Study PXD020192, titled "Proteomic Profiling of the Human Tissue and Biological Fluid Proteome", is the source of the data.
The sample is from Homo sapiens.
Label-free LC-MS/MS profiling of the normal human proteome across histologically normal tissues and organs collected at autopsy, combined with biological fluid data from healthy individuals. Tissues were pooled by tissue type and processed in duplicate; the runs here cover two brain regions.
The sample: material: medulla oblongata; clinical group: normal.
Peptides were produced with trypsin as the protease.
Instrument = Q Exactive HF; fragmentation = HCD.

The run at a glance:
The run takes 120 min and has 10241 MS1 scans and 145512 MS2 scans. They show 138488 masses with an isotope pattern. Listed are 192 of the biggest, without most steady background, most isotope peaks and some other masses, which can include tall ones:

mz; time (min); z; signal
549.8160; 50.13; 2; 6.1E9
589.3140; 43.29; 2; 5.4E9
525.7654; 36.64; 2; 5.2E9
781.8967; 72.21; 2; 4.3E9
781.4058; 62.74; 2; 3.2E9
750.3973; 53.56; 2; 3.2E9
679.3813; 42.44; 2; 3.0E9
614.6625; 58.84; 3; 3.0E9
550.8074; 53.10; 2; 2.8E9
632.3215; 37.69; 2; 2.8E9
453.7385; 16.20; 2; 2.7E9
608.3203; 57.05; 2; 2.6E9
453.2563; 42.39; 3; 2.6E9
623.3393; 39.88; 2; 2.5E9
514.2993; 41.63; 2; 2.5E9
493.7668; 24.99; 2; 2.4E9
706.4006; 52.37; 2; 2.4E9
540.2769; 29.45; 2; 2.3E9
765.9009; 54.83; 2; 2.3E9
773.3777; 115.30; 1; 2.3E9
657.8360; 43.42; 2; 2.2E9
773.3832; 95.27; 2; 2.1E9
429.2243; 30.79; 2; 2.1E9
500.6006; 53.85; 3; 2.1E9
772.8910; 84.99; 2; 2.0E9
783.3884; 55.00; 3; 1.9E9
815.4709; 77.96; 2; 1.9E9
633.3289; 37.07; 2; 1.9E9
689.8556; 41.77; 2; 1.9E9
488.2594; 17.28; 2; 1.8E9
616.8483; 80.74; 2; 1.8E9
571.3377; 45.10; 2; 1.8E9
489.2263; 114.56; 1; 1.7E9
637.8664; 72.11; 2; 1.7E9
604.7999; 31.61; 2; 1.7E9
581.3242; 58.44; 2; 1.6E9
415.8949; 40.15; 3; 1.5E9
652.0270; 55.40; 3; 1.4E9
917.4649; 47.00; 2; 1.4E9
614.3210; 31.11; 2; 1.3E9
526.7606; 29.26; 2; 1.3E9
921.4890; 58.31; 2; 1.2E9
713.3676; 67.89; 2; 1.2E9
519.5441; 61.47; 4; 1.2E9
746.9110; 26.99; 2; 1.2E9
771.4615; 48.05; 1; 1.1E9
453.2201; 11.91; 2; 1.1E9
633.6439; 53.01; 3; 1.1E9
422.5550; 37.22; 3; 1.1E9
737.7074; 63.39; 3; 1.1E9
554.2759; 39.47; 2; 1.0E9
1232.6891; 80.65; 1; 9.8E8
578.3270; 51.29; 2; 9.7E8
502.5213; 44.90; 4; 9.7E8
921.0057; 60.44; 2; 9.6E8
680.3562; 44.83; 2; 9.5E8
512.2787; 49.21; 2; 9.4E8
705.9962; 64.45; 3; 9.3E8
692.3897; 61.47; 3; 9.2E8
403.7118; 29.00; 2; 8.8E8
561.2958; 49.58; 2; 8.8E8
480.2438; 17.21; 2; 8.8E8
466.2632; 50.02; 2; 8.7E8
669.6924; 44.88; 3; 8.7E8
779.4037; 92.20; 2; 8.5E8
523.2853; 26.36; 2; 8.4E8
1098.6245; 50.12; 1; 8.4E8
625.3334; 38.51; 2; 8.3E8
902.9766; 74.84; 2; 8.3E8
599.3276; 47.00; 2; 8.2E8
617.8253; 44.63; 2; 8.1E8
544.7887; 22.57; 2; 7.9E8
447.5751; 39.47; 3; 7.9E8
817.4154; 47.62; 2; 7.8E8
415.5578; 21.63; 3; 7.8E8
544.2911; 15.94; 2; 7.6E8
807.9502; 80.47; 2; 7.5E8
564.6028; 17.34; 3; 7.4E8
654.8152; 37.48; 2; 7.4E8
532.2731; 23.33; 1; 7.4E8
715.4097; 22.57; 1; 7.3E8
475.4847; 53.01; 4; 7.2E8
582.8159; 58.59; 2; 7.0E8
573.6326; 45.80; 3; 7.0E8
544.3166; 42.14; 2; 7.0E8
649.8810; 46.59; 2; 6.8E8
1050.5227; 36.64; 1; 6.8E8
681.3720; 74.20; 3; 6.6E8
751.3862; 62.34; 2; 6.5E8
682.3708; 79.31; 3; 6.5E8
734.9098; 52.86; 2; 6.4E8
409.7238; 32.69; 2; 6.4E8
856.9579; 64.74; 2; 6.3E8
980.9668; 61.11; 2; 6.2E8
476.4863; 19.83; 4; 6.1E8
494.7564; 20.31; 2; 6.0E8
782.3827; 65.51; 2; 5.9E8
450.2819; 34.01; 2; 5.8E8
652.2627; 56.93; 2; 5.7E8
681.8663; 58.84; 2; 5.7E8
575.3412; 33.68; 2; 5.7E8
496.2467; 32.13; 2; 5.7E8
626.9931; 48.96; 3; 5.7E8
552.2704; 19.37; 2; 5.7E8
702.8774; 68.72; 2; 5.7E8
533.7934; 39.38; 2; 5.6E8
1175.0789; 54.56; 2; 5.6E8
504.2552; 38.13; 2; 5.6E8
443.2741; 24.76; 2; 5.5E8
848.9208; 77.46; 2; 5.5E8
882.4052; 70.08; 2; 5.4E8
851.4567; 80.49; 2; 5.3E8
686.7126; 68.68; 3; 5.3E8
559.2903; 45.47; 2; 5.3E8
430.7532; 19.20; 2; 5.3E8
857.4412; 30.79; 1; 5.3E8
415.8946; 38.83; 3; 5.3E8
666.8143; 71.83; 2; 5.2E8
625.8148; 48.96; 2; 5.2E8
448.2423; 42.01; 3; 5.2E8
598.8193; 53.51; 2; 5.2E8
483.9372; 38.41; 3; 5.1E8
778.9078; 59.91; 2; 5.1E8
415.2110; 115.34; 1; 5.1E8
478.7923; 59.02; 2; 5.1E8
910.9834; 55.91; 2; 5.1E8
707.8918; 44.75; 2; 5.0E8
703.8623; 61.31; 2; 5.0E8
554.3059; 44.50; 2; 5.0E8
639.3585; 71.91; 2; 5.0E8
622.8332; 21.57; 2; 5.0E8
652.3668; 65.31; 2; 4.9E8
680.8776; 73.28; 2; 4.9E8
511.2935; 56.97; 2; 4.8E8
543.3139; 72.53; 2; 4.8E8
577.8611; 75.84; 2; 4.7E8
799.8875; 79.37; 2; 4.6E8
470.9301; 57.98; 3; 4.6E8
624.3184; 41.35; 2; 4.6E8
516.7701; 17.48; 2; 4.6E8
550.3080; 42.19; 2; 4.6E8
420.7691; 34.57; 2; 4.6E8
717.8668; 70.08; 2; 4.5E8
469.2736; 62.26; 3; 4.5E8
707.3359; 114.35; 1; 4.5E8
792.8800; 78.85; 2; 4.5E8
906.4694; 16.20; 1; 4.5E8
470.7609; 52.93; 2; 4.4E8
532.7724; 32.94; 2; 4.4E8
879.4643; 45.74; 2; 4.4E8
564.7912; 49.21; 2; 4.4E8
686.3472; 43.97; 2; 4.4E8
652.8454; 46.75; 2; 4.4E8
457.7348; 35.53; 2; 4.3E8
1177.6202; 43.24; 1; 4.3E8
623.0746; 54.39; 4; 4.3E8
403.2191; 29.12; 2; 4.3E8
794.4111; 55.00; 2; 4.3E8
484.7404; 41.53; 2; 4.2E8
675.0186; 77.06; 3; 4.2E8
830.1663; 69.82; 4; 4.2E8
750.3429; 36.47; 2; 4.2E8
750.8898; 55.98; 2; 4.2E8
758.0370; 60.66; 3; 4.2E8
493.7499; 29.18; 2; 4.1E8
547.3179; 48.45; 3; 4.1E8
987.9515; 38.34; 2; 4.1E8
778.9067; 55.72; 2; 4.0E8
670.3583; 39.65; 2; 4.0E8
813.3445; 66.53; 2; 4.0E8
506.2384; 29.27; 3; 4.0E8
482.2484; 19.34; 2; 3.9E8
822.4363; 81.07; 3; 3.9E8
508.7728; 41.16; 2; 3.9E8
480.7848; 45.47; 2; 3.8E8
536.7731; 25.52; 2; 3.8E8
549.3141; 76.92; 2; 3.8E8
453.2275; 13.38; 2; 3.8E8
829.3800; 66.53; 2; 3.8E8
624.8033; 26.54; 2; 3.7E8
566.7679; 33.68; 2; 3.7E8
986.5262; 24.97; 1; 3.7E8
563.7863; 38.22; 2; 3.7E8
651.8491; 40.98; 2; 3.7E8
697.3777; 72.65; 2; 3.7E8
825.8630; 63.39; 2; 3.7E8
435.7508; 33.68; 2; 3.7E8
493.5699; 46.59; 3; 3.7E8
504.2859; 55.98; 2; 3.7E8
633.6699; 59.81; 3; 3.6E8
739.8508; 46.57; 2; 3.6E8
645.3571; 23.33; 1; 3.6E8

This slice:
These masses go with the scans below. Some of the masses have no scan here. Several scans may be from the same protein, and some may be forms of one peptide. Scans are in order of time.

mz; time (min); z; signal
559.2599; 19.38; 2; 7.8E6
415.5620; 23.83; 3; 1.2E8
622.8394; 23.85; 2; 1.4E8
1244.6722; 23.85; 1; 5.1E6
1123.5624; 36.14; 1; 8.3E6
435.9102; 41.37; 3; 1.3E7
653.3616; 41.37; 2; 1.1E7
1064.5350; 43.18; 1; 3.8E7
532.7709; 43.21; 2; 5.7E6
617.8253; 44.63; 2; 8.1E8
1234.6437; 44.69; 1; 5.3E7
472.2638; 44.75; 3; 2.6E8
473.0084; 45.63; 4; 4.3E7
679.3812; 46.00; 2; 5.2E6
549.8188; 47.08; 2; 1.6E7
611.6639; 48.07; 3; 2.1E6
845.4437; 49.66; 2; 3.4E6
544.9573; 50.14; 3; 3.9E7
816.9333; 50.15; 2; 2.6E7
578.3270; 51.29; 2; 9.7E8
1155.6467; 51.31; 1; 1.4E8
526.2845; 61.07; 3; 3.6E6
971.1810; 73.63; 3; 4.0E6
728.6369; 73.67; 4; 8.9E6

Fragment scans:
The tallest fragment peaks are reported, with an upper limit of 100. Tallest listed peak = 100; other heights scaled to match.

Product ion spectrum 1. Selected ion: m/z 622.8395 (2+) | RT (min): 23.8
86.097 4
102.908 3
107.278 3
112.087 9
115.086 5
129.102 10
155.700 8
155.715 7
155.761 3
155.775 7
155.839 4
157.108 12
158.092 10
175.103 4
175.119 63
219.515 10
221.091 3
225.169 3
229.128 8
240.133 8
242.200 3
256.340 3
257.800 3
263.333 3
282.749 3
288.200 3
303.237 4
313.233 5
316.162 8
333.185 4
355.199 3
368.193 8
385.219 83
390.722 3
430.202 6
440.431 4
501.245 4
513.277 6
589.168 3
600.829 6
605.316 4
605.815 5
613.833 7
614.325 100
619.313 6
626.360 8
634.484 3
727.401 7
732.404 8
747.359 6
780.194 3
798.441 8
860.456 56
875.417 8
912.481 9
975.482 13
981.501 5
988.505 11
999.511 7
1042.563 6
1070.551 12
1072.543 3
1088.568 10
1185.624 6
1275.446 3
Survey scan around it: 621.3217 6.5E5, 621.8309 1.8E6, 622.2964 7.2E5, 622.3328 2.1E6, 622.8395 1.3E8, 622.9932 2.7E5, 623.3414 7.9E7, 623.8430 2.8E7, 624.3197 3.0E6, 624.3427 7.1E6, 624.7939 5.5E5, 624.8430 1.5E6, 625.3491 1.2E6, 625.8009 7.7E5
Leading candidate: RLDQLTANSAR [firm, 99%]
Ion assignments:
ion	m/z
parent-17(2+)	614.325
b3	385.219
y1	175.119
y8	860.456
y9	975.482
b10	1070.551
y1-18	157.108
y10	1088.568
y1-17	158.092
b8	912.481
immonium R-17	112.087
y2-17	229.128
b5	626.360
b3-17	368.193
y7	732.404
b7	798.441
y3-17	316.162
parent-18(2+)	613.833
b9	999.511
b6	727.401
a10	1042.563
y4-17	430.202
b4	513.277
y6	619.313
b9-18	981.501
immonium L/I	86.097
y5-17	501.245
y3	333.185
b6-18(2+)	355.199
b7-18(2+)	390.722
a2	242.200

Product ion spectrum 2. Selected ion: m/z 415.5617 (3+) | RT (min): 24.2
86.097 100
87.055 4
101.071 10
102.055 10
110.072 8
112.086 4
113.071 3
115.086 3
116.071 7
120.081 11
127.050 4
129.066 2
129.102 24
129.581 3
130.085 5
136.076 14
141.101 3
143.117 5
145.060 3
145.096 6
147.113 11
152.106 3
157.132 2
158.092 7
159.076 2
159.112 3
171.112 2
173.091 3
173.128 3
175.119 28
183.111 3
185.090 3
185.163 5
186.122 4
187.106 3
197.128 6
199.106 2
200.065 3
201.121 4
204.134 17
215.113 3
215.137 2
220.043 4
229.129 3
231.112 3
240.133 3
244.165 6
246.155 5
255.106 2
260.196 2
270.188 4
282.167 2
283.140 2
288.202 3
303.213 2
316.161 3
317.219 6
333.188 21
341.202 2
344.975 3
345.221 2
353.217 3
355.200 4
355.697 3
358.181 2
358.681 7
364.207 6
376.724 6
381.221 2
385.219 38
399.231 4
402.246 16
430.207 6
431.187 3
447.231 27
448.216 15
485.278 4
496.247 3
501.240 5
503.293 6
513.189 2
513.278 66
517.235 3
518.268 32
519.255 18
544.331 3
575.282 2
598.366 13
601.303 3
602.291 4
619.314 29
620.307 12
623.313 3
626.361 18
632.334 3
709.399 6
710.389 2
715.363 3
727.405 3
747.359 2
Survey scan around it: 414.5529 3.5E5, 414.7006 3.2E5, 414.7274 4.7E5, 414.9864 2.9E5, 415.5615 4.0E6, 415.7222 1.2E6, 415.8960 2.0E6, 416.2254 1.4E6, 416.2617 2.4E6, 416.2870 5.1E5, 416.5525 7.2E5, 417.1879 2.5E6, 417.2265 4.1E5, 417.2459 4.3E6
The same neutral mass as scan 1, in a different charge state and at about the same time. Recurring here: scan 1's b3, b4, b5, b6, y1, y3 and y6.
Leading candidate: RLDQLTANSAR [firm, 99%]
Ion assignments:
ion	m/z
immonium L/I	86.097
b4	513.278
b3	385.219
y5	518.268
y6	619.314
y1	175.119
y4	447.231
y3	333.188
b5	626.361
a5	598.366
immonium Q	101.071
y1-17	158.092
int(LT-18)	197.128
b6(2+)	364.207
b6-18	709.399
y4-17	430.207
int(TA-28)	145.096
y5-17	501.240
y2	246.155
y6-17	602.291
immonium N	87.055
b2	270.188
immonium R-17	112.086
b6-18(2+)	355.200
b4-17	496.247
b6	727.405
int(TA)	173.091
y3-17	316.161
y6-18	601.303
y2-17	229.129
b6-17(2+)	355.697
y4-18(2+)	215.113
b6-17	710.389
int(LT)	215.137
int(SA)	159.076

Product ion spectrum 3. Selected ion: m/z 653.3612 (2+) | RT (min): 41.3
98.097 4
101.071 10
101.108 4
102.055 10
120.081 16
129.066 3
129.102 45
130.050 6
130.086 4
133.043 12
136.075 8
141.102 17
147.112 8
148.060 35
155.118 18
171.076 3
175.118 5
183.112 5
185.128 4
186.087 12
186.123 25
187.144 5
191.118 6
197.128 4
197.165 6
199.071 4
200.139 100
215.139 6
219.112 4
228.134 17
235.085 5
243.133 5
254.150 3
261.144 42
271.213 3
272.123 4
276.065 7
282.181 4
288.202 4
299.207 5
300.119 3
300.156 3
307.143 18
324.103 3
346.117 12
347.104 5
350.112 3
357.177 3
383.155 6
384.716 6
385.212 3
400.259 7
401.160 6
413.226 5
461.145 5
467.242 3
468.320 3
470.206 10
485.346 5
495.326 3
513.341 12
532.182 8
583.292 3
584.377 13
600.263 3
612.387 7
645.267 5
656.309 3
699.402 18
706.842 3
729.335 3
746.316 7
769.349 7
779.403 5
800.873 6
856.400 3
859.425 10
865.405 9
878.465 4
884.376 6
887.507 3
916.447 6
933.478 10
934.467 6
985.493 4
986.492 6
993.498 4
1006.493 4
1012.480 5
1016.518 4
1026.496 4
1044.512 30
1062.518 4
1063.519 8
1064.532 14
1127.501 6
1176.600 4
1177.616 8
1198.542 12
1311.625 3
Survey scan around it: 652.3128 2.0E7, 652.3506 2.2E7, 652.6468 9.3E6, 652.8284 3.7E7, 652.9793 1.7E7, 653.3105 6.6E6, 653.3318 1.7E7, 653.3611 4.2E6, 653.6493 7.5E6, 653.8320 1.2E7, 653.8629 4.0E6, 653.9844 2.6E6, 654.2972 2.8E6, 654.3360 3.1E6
Leading candidate: KLADVYQAELR [good, 90%]
Ion assignments:
ion	m/z
y9	1064.532
immonium E	102.055
immonium Q	101.071
y10	1177.616
immonium Y	136.075
y1	175.118
y6	779.403
y7	878.465
y2	288.202
a1	101.108
y8	993.498

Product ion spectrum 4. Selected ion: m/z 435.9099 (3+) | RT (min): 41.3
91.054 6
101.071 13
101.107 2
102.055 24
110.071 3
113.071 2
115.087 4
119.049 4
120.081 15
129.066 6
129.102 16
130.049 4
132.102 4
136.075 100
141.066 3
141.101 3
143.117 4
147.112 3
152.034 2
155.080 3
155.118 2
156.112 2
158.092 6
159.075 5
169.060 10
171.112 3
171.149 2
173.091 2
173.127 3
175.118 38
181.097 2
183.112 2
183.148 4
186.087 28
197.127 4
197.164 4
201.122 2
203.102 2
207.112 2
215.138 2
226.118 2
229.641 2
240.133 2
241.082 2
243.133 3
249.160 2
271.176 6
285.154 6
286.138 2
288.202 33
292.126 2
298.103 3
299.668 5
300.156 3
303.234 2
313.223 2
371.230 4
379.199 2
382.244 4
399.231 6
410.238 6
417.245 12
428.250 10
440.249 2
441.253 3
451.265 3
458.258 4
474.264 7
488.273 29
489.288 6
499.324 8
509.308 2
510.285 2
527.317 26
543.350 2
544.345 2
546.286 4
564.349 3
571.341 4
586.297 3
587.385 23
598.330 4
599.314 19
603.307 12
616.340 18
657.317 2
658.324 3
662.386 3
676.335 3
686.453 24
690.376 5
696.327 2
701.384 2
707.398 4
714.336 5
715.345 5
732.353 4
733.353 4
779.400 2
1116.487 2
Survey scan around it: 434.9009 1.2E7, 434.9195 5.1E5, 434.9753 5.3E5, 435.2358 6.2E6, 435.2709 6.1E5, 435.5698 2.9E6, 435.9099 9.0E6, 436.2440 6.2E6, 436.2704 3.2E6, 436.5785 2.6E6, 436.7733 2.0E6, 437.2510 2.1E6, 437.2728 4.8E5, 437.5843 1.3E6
Same neutral mass as scan 3, at another charge and at about the same time. The peaks in common include that scan's y1, y2 and y6.
Leading candidate: KLADVYQAELR [firm, 99%]
Ion assignments:
ion	m/z
immonium Y	136.075
y1	175.118
y2	288.202
b5	527.317
immonium E	102.055
y5-17	599.314
y5	616.340
immonium Q	101.071
y3	417.245
b4	428.250
a5	499.324
y3-18	399.231
y2-17	271.176
b4-18	410.238
y1-17	158.092
b6	690.376
y5-18(2+)	299.668
y5-18	598.330
a6	662.386
int(EL)	243.133
int(LAD)	300.156
y6	779.400
int(EL-28)	215.138
int(YQ)	292.126
b5-18	509.308
a1	101.107
b3	313.223
int(ADV)	286.138

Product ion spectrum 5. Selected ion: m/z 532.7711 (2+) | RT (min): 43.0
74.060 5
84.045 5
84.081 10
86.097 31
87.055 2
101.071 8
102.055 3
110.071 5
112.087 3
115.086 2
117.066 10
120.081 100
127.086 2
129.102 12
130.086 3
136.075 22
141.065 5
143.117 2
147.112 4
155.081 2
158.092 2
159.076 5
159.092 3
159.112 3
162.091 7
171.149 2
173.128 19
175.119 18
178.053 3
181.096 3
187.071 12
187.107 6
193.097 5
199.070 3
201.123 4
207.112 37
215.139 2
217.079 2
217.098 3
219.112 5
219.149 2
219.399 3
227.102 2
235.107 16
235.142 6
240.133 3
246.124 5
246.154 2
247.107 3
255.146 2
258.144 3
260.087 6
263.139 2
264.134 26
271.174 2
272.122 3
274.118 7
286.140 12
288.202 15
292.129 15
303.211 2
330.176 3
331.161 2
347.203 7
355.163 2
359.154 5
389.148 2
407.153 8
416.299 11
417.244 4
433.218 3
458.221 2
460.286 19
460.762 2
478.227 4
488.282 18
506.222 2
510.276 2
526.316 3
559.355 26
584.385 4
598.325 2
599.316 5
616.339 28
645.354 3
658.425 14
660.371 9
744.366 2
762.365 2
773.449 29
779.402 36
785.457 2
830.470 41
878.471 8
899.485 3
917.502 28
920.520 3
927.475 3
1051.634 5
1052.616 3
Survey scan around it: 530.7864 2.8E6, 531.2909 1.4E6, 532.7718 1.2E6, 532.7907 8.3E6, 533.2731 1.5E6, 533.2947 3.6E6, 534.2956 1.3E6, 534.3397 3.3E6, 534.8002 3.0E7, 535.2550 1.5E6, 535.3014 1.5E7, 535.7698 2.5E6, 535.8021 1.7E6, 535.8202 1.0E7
Against scan 3, the neutral mass is about 241.18 Da lighter. Shared peaks include scan 3's y1, y2, y6 and y7.
Leading candidate: ADVYQAELR [firm, 99%]
Ion assignments:
ion	m/z
y6	779.402
immonium L/I	86.097
y5	616.339
immonium Y	136.075
y1	175.119
y4	488.282
y2	288.202
b2	187.071
b3	286.140
immonium Q	101.071
y7	878.471
a2	159.076
immonium E-18	84.045
y5-17	599.316
y3	417.244
immonium E	102.055
a3	258.144
immonium R-17	112.087
y2-17	271.174
y5-18	598.325
int(DVYQ)	506.222
y1-17	158.092

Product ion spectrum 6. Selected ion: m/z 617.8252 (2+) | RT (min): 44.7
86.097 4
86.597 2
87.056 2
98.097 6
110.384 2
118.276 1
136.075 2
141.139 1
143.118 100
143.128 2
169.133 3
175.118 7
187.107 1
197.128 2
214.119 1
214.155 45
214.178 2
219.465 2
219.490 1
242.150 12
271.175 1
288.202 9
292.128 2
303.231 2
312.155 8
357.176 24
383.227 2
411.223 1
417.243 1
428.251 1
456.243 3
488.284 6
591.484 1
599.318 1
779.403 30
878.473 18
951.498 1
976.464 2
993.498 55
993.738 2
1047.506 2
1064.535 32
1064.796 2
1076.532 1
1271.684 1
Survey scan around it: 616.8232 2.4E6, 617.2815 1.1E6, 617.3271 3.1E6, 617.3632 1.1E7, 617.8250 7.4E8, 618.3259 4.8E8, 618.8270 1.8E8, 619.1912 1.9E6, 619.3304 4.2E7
Against scan 3, the neutral mass is about 71.07 Da lighter. Recurring here: that scan's y1, y2, y6, y7, y8 and y9.
Leading candidate: (cam)-LADVYQAELR [good, 85%]; else something unlisted [speculative, 15%]
Ion assignments:
ion	m/z
a1	143.118
y8	993.498
a2	214.155
y9	1064.535
y6	779.403
b3	357.176
y7	878.473
b2	242.150
y2	288.202
y1	175.118
y4	488.284
immonium L/I	86.097
b4	456.243
immonium Y	136.075
int(YQ)	292.128
y8-17	976.464
y9-17	1047.506
a4	428.251
y3	417.243
y5-17	599.318
y2-17	271.175

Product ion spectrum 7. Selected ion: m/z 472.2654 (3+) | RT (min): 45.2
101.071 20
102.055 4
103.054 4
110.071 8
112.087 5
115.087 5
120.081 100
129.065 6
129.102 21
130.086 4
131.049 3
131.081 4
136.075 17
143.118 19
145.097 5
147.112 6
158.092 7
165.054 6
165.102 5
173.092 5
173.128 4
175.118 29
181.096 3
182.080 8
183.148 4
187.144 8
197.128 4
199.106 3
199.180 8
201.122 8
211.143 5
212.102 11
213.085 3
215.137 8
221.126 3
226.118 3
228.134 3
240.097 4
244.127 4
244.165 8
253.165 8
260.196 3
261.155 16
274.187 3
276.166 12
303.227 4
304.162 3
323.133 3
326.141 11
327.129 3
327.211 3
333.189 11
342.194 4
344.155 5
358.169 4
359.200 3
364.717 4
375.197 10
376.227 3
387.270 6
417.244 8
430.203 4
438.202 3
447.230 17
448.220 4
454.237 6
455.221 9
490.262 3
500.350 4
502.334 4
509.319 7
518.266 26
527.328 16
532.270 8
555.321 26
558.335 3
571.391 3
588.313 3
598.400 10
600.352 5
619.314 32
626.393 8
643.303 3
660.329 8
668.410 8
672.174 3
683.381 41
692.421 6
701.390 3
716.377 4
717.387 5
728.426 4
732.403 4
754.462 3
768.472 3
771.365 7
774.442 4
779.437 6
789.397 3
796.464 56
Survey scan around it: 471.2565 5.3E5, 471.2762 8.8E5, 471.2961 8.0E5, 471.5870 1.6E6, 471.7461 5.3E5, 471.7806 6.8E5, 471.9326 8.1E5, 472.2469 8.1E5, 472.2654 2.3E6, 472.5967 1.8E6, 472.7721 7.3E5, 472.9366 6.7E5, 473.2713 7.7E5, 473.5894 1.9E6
Relative to scan 1, the neutral mass is about 170.11 Da heavier. Shared peaks include scan 1's y1, y3, y6 and y7. Shifted by that mass: that scan's b3 to 555.321 (b4 here), b4 to 683.381 (b5 here), b5 to 796.464 (b6 here).
Leading candidate: (cam)-LRLDQLTANSAR [tentative, 55%]; else LRLD(cam)QLTANSAR [speculative, 5%]; else something unlisted [tentative, 40%]
The doubt is over which residue is modified.
Ion assignments (best match):
ion	m/z
b6	796.464
b5	683.381
y6	619.314
y1	175.118
y5	518.266
b4	555.321
immonium Q	101.071
a1	143.118
y4	447.230
a4	527.328
y3	333.189
y1-17	158.092
b6-17	779.437
int(ANSA)	344.155
immonium R-17	112.087
y7	732.403
y4-17	430.203
b5(2+)	342.194
a6	768.472
b2	327.211

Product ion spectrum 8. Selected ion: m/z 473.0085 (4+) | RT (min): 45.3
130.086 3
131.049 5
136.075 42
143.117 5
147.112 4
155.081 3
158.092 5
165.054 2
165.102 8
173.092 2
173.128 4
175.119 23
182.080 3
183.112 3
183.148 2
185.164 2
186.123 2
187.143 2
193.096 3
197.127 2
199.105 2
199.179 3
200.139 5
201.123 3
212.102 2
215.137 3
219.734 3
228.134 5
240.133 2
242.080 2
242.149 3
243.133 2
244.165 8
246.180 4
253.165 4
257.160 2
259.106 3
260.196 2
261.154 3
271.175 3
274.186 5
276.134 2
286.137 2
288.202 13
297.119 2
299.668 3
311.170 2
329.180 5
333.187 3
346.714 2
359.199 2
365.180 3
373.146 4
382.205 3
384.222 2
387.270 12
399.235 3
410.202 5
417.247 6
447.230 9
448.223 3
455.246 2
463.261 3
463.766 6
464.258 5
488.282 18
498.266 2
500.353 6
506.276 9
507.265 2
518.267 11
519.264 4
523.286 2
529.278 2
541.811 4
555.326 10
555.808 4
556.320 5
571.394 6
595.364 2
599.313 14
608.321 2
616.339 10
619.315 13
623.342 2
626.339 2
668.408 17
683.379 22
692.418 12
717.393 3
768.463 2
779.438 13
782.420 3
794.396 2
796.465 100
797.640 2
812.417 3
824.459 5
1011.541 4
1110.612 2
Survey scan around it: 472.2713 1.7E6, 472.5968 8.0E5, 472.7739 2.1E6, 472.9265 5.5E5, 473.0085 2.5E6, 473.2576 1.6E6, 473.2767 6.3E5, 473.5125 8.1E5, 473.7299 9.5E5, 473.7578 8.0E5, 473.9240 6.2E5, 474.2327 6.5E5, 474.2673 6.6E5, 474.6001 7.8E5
Leading candidate: AKEPTKLAD(cam)VYQAELR [tentative, 40%]; else AKEPTK(cam)LADVYQAELR [speculative, 25%]; else (cam)-AKEPTKLADVYQAELR [speculative, 10%]; else something unlisted [speculative, 25%]
The doubt is over which residue is modified.
Ion assignments (best match):
ion	m/z
immonium Y	136.075
y1	175.119
y4	488.282
y5-17	599.313
y2	288.202
y5	616.339
b9(2+)	506.276
y3	417.247
b2	200.139
y1-17	158.092
b3	329.180
b9	1011.541
b10(2+)	555.808
y3-18	399.235
y5-18(2+)	299.668
b2-17	183.112
y2-17	271.175
y15(4+)	455.246
b10	1110.612
b3-18	311.170
b7	768.463

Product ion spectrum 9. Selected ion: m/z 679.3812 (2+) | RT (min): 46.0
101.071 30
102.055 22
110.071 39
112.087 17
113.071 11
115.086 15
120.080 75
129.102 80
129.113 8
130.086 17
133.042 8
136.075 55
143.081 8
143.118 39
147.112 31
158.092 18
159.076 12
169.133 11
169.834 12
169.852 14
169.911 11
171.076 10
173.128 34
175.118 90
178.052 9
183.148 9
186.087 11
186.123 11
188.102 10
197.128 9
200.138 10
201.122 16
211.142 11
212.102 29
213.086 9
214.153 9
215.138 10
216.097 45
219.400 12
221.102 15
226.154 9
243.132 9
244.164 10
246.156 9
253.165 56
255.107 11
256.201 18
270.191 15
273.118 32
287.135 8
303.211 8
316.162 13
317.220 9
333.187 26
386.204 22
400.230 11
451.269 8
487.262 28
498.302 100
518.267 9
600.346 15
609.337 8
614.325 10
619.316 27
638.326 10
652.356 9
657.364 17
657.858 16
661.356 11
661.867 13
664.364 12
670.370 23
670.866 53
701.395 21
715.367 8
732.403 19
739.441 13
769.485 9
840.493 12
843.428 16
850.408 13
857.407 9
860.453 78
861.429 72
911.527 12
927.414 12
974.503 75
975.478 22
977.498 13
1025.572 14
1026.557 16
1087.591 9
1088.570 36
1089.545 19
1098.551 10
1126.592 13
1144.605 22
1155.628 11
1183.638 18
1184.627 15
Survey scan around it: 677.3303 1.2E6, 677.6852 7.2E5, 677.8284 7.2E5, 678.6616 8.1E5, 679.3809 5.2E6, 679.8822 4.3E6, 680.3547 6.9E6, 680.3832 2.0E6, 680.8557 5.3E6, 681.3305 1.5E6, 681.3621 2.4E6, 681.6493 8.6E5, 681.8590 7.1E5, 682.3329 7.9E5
Compared with scan 1, the neutral mass is about 113.08 Da heavier. Shared peaks include that scan's y1, y3, y6, y7, y8, y9 and y10. Shifted by that mass: that scan's b3 to 498.302 (b4 here), b5 to 739.441 (b6 here), b6 to 840.493 (b7 here), b7 to 911.527 (b8 here), b8 to 1025.572 (b9 here).
Leading candidate: LRLDQLTANSAR [firm, 99%]
Ion assignments:
ion	m/z
b4	498.302
y1	175.118
y8	860.453
b2-17	253.165
parent-17(2+)	670.866
y10	1088.570
immonium Q	101.071
y6	619.316
y3	333.187
parent-18(2+)	670.370
y9	975.478
y7	732.403
b11	1183.638
y1-17	158.092
immonium R-17	112.087
y8-17	843.428
b2	270.191
b9	1025.572
y3-17	316.162
b6	739.441
b7	840.493
b8	911.527
y11-17(2+)	614.325
y2	246.156
y5	518.267
int(TAN)	287.135
y7-17	715.367
b5-17	609.337
immonium R	129.113
Probably co-isolated: NTGIIC(cam)TIGPASR (2+), giving b2 216.097, b3 273.118, b4 386.204, y5 487.262, y6 600.346, y7 701.395, y9 974.503, y10 1087.591, b11 1098.551, y11 1144.605

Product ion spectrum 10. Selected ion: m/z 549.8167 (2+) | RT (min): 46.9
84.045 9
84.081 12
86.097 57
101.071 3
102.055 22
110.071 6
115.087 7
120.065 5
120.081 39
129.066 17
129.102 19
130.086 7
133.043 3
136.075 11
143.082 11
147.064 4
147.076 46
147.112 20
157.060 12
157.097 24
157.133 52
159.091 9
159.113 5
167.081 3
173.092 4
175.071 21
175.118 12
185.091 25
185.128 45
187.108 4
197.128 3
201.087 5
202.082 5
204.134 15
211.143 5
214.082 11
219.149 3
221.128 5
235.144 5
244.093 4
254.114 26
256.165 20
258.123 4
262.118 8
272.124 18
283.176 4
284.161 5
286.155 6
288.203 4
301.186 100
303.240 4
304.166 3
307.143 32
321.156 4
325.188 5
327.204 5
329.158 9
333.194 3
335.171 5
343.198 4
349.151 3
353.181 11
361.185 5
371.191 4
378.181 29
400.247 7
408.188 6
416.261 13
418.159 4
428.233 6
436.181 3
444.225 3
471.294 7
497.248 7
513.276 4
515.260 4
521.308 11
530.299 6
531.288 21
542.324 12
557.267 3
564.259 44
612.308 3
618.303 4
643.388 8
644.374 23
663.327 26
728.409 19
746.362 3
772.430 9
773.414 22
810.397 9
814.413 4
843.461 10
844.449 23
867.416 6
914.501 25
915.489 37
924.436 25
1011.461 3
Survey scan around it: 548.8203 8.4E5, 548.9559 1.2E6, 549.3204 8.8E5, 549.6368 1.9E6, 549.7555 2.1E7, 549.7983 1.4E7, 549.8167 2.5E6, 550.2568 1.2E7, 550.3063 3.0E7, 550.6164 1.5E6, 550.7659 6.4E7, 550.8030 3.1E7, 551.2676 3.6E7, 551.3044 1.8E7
Leading candidate: ALAAELNQLR [firm, 99%]
Ion assignments:
ion	m/z
immonium L/I	86.097
a2	157.133
b2	185.128
int(AAE-18)	254.114
y8	914.501
immonium E	102.055
b3	256.165
int(AAE)	272.124
y3	416.261
y1	175.118
y7	843.461
y6	772.430
immonium E-18	84.045
y5	643.388
y4	530.299
b4	327.204
y2	288.203
y4-17	513.276
immonium Q	101.071
Probably co-isolated: SSGGFVWAC(cam)K (2+), giving y1 147.112, b2 175.071, y2 307.143, y3 378.181, b5 436.181, y4 564.259, y5 663.327, y6 810.397, y7 867.416, y8 924.436

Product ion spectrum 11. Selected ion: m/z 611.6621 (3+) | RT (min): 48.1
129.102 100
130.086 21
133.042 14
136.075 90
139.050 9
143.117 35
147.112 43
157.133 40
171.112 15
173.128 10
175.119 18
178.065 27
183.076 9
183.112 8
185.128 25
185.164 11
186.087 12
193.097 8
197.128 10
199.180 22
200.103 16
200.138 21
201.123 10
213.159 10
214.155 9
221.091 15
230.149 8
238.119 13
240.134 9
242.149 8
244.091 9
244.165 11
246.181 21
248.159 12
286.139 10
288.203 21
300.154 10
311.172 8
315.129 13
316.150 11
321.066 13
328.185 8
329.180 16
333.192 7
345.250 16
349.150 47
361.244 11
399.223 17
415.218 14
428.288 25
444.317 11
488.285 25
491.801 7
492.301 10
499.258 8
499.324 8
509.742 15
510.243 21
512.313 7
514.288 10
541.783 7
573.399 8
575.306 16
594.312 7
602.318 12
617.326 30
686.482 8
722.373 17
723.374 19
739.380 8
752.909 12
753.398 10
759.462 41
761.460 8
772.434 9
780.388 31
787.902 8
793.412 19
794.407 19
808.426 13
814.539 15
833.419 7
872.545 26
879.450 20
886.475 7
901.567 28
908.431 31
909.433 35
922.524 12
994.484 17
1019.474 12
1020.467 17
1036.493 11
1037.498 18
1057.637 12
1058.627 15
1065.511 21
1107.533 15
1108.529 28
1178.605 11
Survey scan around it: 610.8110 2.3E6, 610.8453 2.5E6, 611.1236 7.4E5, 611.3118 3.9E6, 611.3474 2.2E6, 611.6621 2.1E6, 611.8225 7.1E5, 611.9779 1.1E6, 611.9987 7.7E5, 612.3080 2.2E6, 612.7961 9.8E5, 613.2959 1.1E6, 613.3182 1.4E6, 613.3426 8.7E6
Compared with scan 6, the neutral mass is about 598.33 Da heavier. Recurring here: scan 6's y1, y2 and y4.
Leading candidate: AKEPTKLADVYQ(deam)AELR [firm, 99%]
Ion assignments:
ion	m/z
immonium Y	136.075
y6	780.388
y5	617.326
y4	488.285
y9	1065.511
b2	200.138
y2	288.203
y7	879.450
y1	175.119
int(LADV)	399.223
y8	994.484
b3	329.180
y14-18(2+)	808.426
y13(2+)	752.909
y10	1178.605
int(LAD)	300.154
int(ADV)	286.139
b2-17	183.112
b3-18	311.172

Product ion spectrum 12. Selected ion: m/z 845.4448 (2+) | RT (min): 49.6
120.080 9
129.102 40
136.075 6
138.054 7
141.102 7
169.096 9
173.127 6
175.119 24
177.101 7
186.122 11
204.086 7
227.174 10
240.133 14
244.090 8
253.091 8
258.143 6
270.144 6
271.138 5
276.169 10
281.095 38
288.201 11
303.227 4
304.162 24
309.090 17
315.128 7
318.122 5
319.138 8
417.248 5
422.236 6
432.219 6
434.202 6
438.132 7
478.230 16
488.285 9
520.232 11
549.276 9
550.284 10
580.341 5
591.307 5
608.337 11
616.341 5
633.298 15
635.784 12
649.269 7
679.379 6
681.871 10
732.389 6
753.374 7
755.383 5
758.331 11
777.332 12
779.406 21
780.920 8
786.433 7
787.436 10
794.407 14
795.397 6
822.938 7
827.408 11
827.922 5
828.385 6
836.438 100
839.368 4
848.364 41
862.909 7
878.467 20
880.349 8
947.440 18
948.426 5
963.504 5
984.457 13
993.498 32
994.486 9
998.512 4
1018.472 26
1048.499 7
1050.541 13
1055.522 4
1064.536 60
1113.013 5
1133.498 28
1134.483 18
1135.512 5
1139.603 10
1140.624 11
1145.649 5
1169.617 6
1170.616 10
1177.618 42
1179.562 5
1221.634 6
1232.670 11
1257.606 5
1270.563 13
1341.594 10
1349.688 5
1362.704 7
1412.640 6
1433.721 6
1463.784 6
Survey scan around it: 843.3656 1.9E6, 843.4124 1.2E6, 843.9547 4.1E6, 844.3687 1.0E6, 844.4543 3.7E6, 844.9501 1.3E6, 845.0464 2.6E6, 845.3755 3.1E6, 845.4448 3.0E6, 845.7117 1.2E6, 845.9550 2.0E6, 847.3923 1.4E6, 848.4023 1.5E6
Relative to scan 4, the neutral mass is about 384.17 Da heavier. Shared peaks include that scan's y1, y2, y3, y5 and y6.
Leading candidate: EPTK(cam)LADVYQAELR [fair, 75%]; else something unlisted [speculative, 25%]
Ion assignments:
ion	m/z
parent-18(2+)	836.438
y9	1064.536
y10	1177.618
y8	993.498
y1	175.119
y6	779.406
y7	878.467
b7-18	794.407
y2	288.201
b5-18	608.337
y11(2+)	681.871
y4	488.285
y13(2+)	780.920
y12	1463.784
y12(2+)	732.389
immonium Y	136.075
b6-18	679.379
y3	417.248
y5	616.341

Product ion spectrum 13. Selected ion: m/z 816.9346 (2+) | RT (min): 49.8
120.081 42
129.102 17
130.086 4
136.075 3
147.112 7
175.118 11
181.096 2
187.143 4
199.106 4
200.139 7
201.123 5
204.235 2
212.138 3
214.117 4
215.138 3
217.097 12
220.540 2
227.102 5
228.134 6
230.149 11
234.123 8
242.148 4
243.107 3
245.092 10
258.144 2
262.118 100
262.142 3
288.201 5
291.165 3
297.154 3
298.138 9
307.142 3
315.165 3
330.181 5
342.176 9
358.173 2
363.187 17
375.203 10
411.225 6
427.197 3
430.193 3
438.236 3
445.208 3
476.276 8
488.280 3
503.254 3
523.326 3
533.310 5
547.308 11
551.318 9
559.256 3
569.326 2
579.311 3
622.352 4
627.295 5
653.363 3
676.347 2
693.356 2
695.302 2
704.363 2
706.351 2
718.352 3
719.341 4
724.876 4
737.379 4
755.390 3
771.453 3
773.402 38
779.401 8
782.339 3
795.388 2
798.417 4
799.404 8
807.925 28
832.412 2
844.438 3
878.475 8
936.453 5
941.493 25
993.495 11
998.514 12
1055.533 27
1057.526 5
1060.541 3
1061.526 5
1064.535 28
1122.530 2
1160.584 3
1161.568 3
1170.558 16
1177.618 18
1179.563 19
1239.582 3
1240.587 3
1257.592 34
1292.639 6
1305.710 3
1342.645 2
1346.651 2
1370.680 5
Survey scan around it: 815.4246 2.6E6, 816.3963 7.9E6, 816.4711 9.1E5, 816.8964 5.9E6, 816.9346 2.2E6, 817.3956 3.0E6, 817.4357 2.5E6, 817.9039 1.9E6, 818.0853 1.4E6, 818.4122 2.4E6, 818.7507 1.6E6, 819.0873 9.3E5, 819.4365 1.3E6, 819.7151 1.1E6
Relative to scan 4, this peptide measures about 327.15 Da heavier. Recurring here: that scan's y1, y2 and y6. Moved by the same mass: scan 4's b4 to 755.390 (b7 here).
Leading candidate: EPTKLADVYQAELR [firm, 99%]
Ion assignments:
ion	m/z
y9	1064.535
parent-18(2+)	807.925
y10	1177.618
y1	175.118
y8	993.495
b5-18	551.318
y7	878.475
y6	779.401
b2	227.102
y2	288.201
b7-18	737.379
b6-18	622.352
a2	199.106
y4	488.280
y11	1305.710
y10-17	1160.584
y11(2+)	653.363
b7	755.390
b4-18	438.236
immonium Y	136.075
b5	569.326

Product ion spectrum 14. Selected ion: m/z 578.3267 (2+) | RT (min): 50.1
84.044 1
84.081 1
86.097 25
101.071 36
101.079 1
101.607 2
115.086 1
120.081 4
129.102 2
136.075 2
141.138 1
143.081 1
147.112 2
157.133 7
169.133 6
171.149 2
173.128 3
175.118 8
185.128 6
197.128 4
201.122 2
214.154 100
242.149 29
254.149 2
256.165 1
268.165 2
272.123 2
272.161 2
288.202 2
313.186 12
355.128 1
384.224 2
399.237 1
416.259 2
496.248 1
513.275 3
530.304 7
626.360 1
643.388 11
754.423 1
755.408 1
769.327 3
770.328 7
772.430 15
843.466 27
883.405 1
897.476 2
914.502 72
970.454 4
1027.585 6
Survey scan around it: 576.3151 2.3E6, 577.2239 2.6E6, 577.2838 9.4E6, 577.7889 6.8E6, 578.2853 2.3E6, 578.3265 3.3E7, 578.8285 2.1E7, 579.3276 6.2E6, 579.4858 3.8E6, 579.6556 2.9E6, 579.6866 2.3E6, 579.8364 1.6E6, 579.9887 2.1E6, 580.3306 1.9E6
Against scan 10, the neutral mass is about 57.02 Da heavier. The peaks in common include scan 10's y1, y2, y3, y4, y5, y6, y7 and y8. Moved by the same mass: scan 10's b2 to 242.149, b3 to 313.186, b4 to 384.224.
Leading candidate: (cam)-ALAAELNQLR [good, 85%]; else something unlisted [speculative, 15%]
Ion assignments:
ion	m/z
a2	214.154
y8	914.502
a1	101.071
b2	242.149
y7	843.466
immonium L/I	86.097
y6	772.430
b3	313.186
y5	643.388
y1	175.118
y4	530.304
int(LA-28)	157.133
y9	1027.585
int(LA)	185.128
y2	288.202
y8-17	897.476
y3	416.259
b4	384.224
int(AAE)	272.123
int(AA)	143.081
int(AA-28)	115.086
immonium E-18	84.044
y6-17	755.408
int(LAA)	256.165
y3-17	399.237
y6-18	754.423

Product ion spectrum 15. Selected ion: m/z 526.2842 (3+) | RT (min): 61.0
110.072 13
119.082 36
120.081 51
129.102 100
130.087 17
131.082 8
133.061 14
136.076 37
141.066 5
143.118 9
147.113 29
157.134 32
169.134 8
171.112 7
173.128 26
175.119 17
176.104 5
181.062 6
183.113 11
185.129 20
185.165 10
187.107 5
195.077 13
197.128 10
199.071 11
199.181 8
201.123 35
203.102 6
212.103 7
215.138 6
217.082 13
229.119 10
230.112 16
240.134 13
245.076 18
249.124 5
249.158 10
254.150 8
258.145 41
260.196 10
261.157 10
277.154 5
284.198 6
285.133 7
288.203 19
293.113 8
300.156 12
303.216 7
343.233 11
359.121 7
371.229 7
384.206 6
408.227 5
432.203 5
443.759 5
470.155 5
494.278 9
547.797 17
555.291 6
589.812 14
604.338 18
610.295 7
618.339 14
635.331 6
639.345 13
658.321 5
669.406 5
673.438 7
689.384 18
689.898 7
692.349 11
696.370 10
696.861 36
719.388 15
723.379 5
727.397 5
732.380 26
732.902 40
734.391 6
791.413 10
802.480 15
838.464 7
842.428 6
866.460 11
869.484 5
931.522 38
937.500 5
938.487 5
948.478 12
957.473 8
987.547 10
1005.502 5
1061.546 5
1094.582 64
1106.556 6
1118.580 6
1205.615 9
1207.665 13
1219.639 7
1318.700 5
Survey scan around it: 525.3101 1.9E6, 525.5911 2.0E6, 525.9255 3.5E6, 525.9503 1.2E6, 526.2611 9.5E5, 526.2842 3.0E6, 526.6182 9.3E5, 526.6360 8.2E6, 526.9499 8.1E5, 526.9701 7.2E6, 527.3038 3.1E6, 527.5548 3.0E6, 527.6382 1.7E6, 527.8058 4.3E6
Leading candidate: LADVYQ(deam)AELRELR [firm, 98%]
Ion assignments:
ion	m/z
immonium Y	136.076
y11(2+)	696.861
a2	157.134
y12(2+)	732.380
b2	185.129
y2	288.203
y1	175.119
y9(2+)	589.812
y10(2+)	639.345
b3	300.156
y12-18(2+)	723.379
y5-17	669.406
y7-17	869.484
y7(2+)	443.759

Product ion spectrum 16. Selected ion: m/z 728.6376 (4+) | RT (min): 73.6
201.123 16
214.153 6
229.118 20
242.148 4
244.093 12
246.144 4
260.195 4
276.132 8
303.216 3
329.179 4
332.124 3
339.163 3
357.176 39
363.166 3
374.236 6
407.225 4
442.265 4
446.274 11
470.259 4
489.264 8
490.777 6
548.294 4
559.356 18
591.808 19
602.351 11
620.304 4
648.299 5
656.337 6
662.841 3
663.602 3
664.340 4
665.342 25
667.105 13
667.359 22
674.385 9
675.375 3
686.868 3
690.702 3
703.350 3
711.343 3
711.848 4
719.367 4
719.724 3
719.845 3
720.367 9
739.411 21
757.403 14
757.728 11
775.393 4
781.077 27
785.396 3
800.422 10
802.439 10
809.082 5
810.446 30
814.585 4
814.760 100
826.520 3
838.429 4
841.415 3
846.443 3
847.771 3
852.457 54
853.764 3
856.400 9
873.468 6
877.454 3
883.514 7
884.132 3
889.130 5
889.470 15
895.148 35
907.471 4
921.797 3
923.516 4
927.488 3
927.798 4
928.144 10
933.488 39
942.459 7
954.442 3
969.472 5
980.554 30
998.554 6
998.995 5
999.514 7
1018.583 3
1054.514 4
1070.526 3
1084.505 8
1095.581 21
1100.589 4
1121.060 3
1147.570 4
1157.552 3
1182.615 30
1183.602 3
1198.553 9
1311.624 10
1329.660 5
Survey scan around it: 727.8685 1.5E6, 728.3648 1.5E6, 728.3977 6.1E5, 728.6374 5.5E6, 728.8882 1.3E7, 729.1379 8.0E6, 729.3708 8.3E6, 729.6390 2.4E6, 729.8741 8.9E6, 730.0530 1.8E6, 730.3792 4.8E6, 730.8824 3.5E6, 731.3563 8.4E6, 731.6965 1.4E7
Leading candidate: LDQLTANSARLEVERDNLAQDLATVR [firm, 99%]
Ion assignments:
ion	m/z
y22(3+)	814.760
y23(3+)	852.457
y25(3+)	933.488
b3	357.176
y24(3+)	895.148
y21(3+)	781.077
b2	229.118
y5	559.356
a2	201.123
y20(3+)	757.403
int(DQ)	244.093
y4	446.274
y7	802.439
y14(2+)	800.422
y6	674.385
y8	873.468
int(QL-28)	214.153
b4	470.259
y10	1100.589
a4	442.265
int(QL)	242.148
a3	329.179
b23(3+)	846.443
b3-18	339.163

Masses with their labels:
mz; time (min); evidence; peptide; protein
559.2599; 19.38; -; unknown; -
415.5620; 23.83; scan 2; RLDQLTANSAR; GFAP
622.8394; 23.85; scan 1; RLDQLTANSAR; GFAP
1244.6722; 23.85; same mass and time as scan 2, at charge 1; RLDQLTANSAR; GFAP
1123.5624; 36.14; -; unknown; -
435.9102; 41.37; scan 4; KLADVYQAELR; GFAP
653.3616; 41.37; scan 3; KLADVYQAELR; GFAP
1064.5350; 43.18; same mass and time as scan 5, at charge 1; ADVYQAELR; GFAP
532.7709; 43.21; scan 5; ADVYQAELR; GFAP
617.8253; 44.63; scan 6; (cam)-LADVYQAELR; GFAP
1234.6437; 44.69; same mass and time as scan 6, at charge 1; (cam)-LADVYQAELR; GFAP
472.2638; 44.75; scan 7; (cam)-LRLDQLTANSAR (uncertain); GFAP, if the peptide is right
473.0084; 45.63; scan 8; AKEPTKLAD(cam)VYQAELR (only a guess); GFAP, if the peptide is right
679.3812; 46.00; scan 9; LRLDQLTANSAR; GFAP
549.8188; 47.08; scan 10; ALAAELNQLR; GFAP
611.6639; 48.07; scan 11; AKEPTKLADVYQ(deam)AELR; GFAP
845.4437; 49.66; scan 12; EPTK(cam)LADVYQAELR (uncertain); GFAP, if the peptide is right
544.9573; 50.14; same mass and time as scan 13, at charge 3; EPTKLADVYQAELR; GFAP
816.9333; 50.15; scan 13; EPTKLADVYQAELR; GFAP
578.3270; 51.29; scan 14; (cam)-ALAAELNQLR; GFAP
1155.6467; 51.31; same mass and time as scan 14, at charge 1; (cam)-ALAAELNQLR; GFAP
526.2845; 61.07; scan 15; LADVYQ(deam)AELRELR; GFAP
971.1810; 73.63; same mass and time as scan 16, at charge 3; LDQLTANSARLEVERDNLAQDLATVR; GFAP
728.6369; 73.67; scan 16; LDQLTANSARLEVERDNLAQDLATVR; GFAP

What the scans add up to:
- Scans 1, 2, 3, 4, 5, 6, 9, 10, 11, 13, 14, 15 and 16: 10 peptides of Glial fibrillary acidic protein (GFAP, P14136). These scans cover residues 96-152 of its 432 residues. Scans 7, 8 and 12 may belong here too.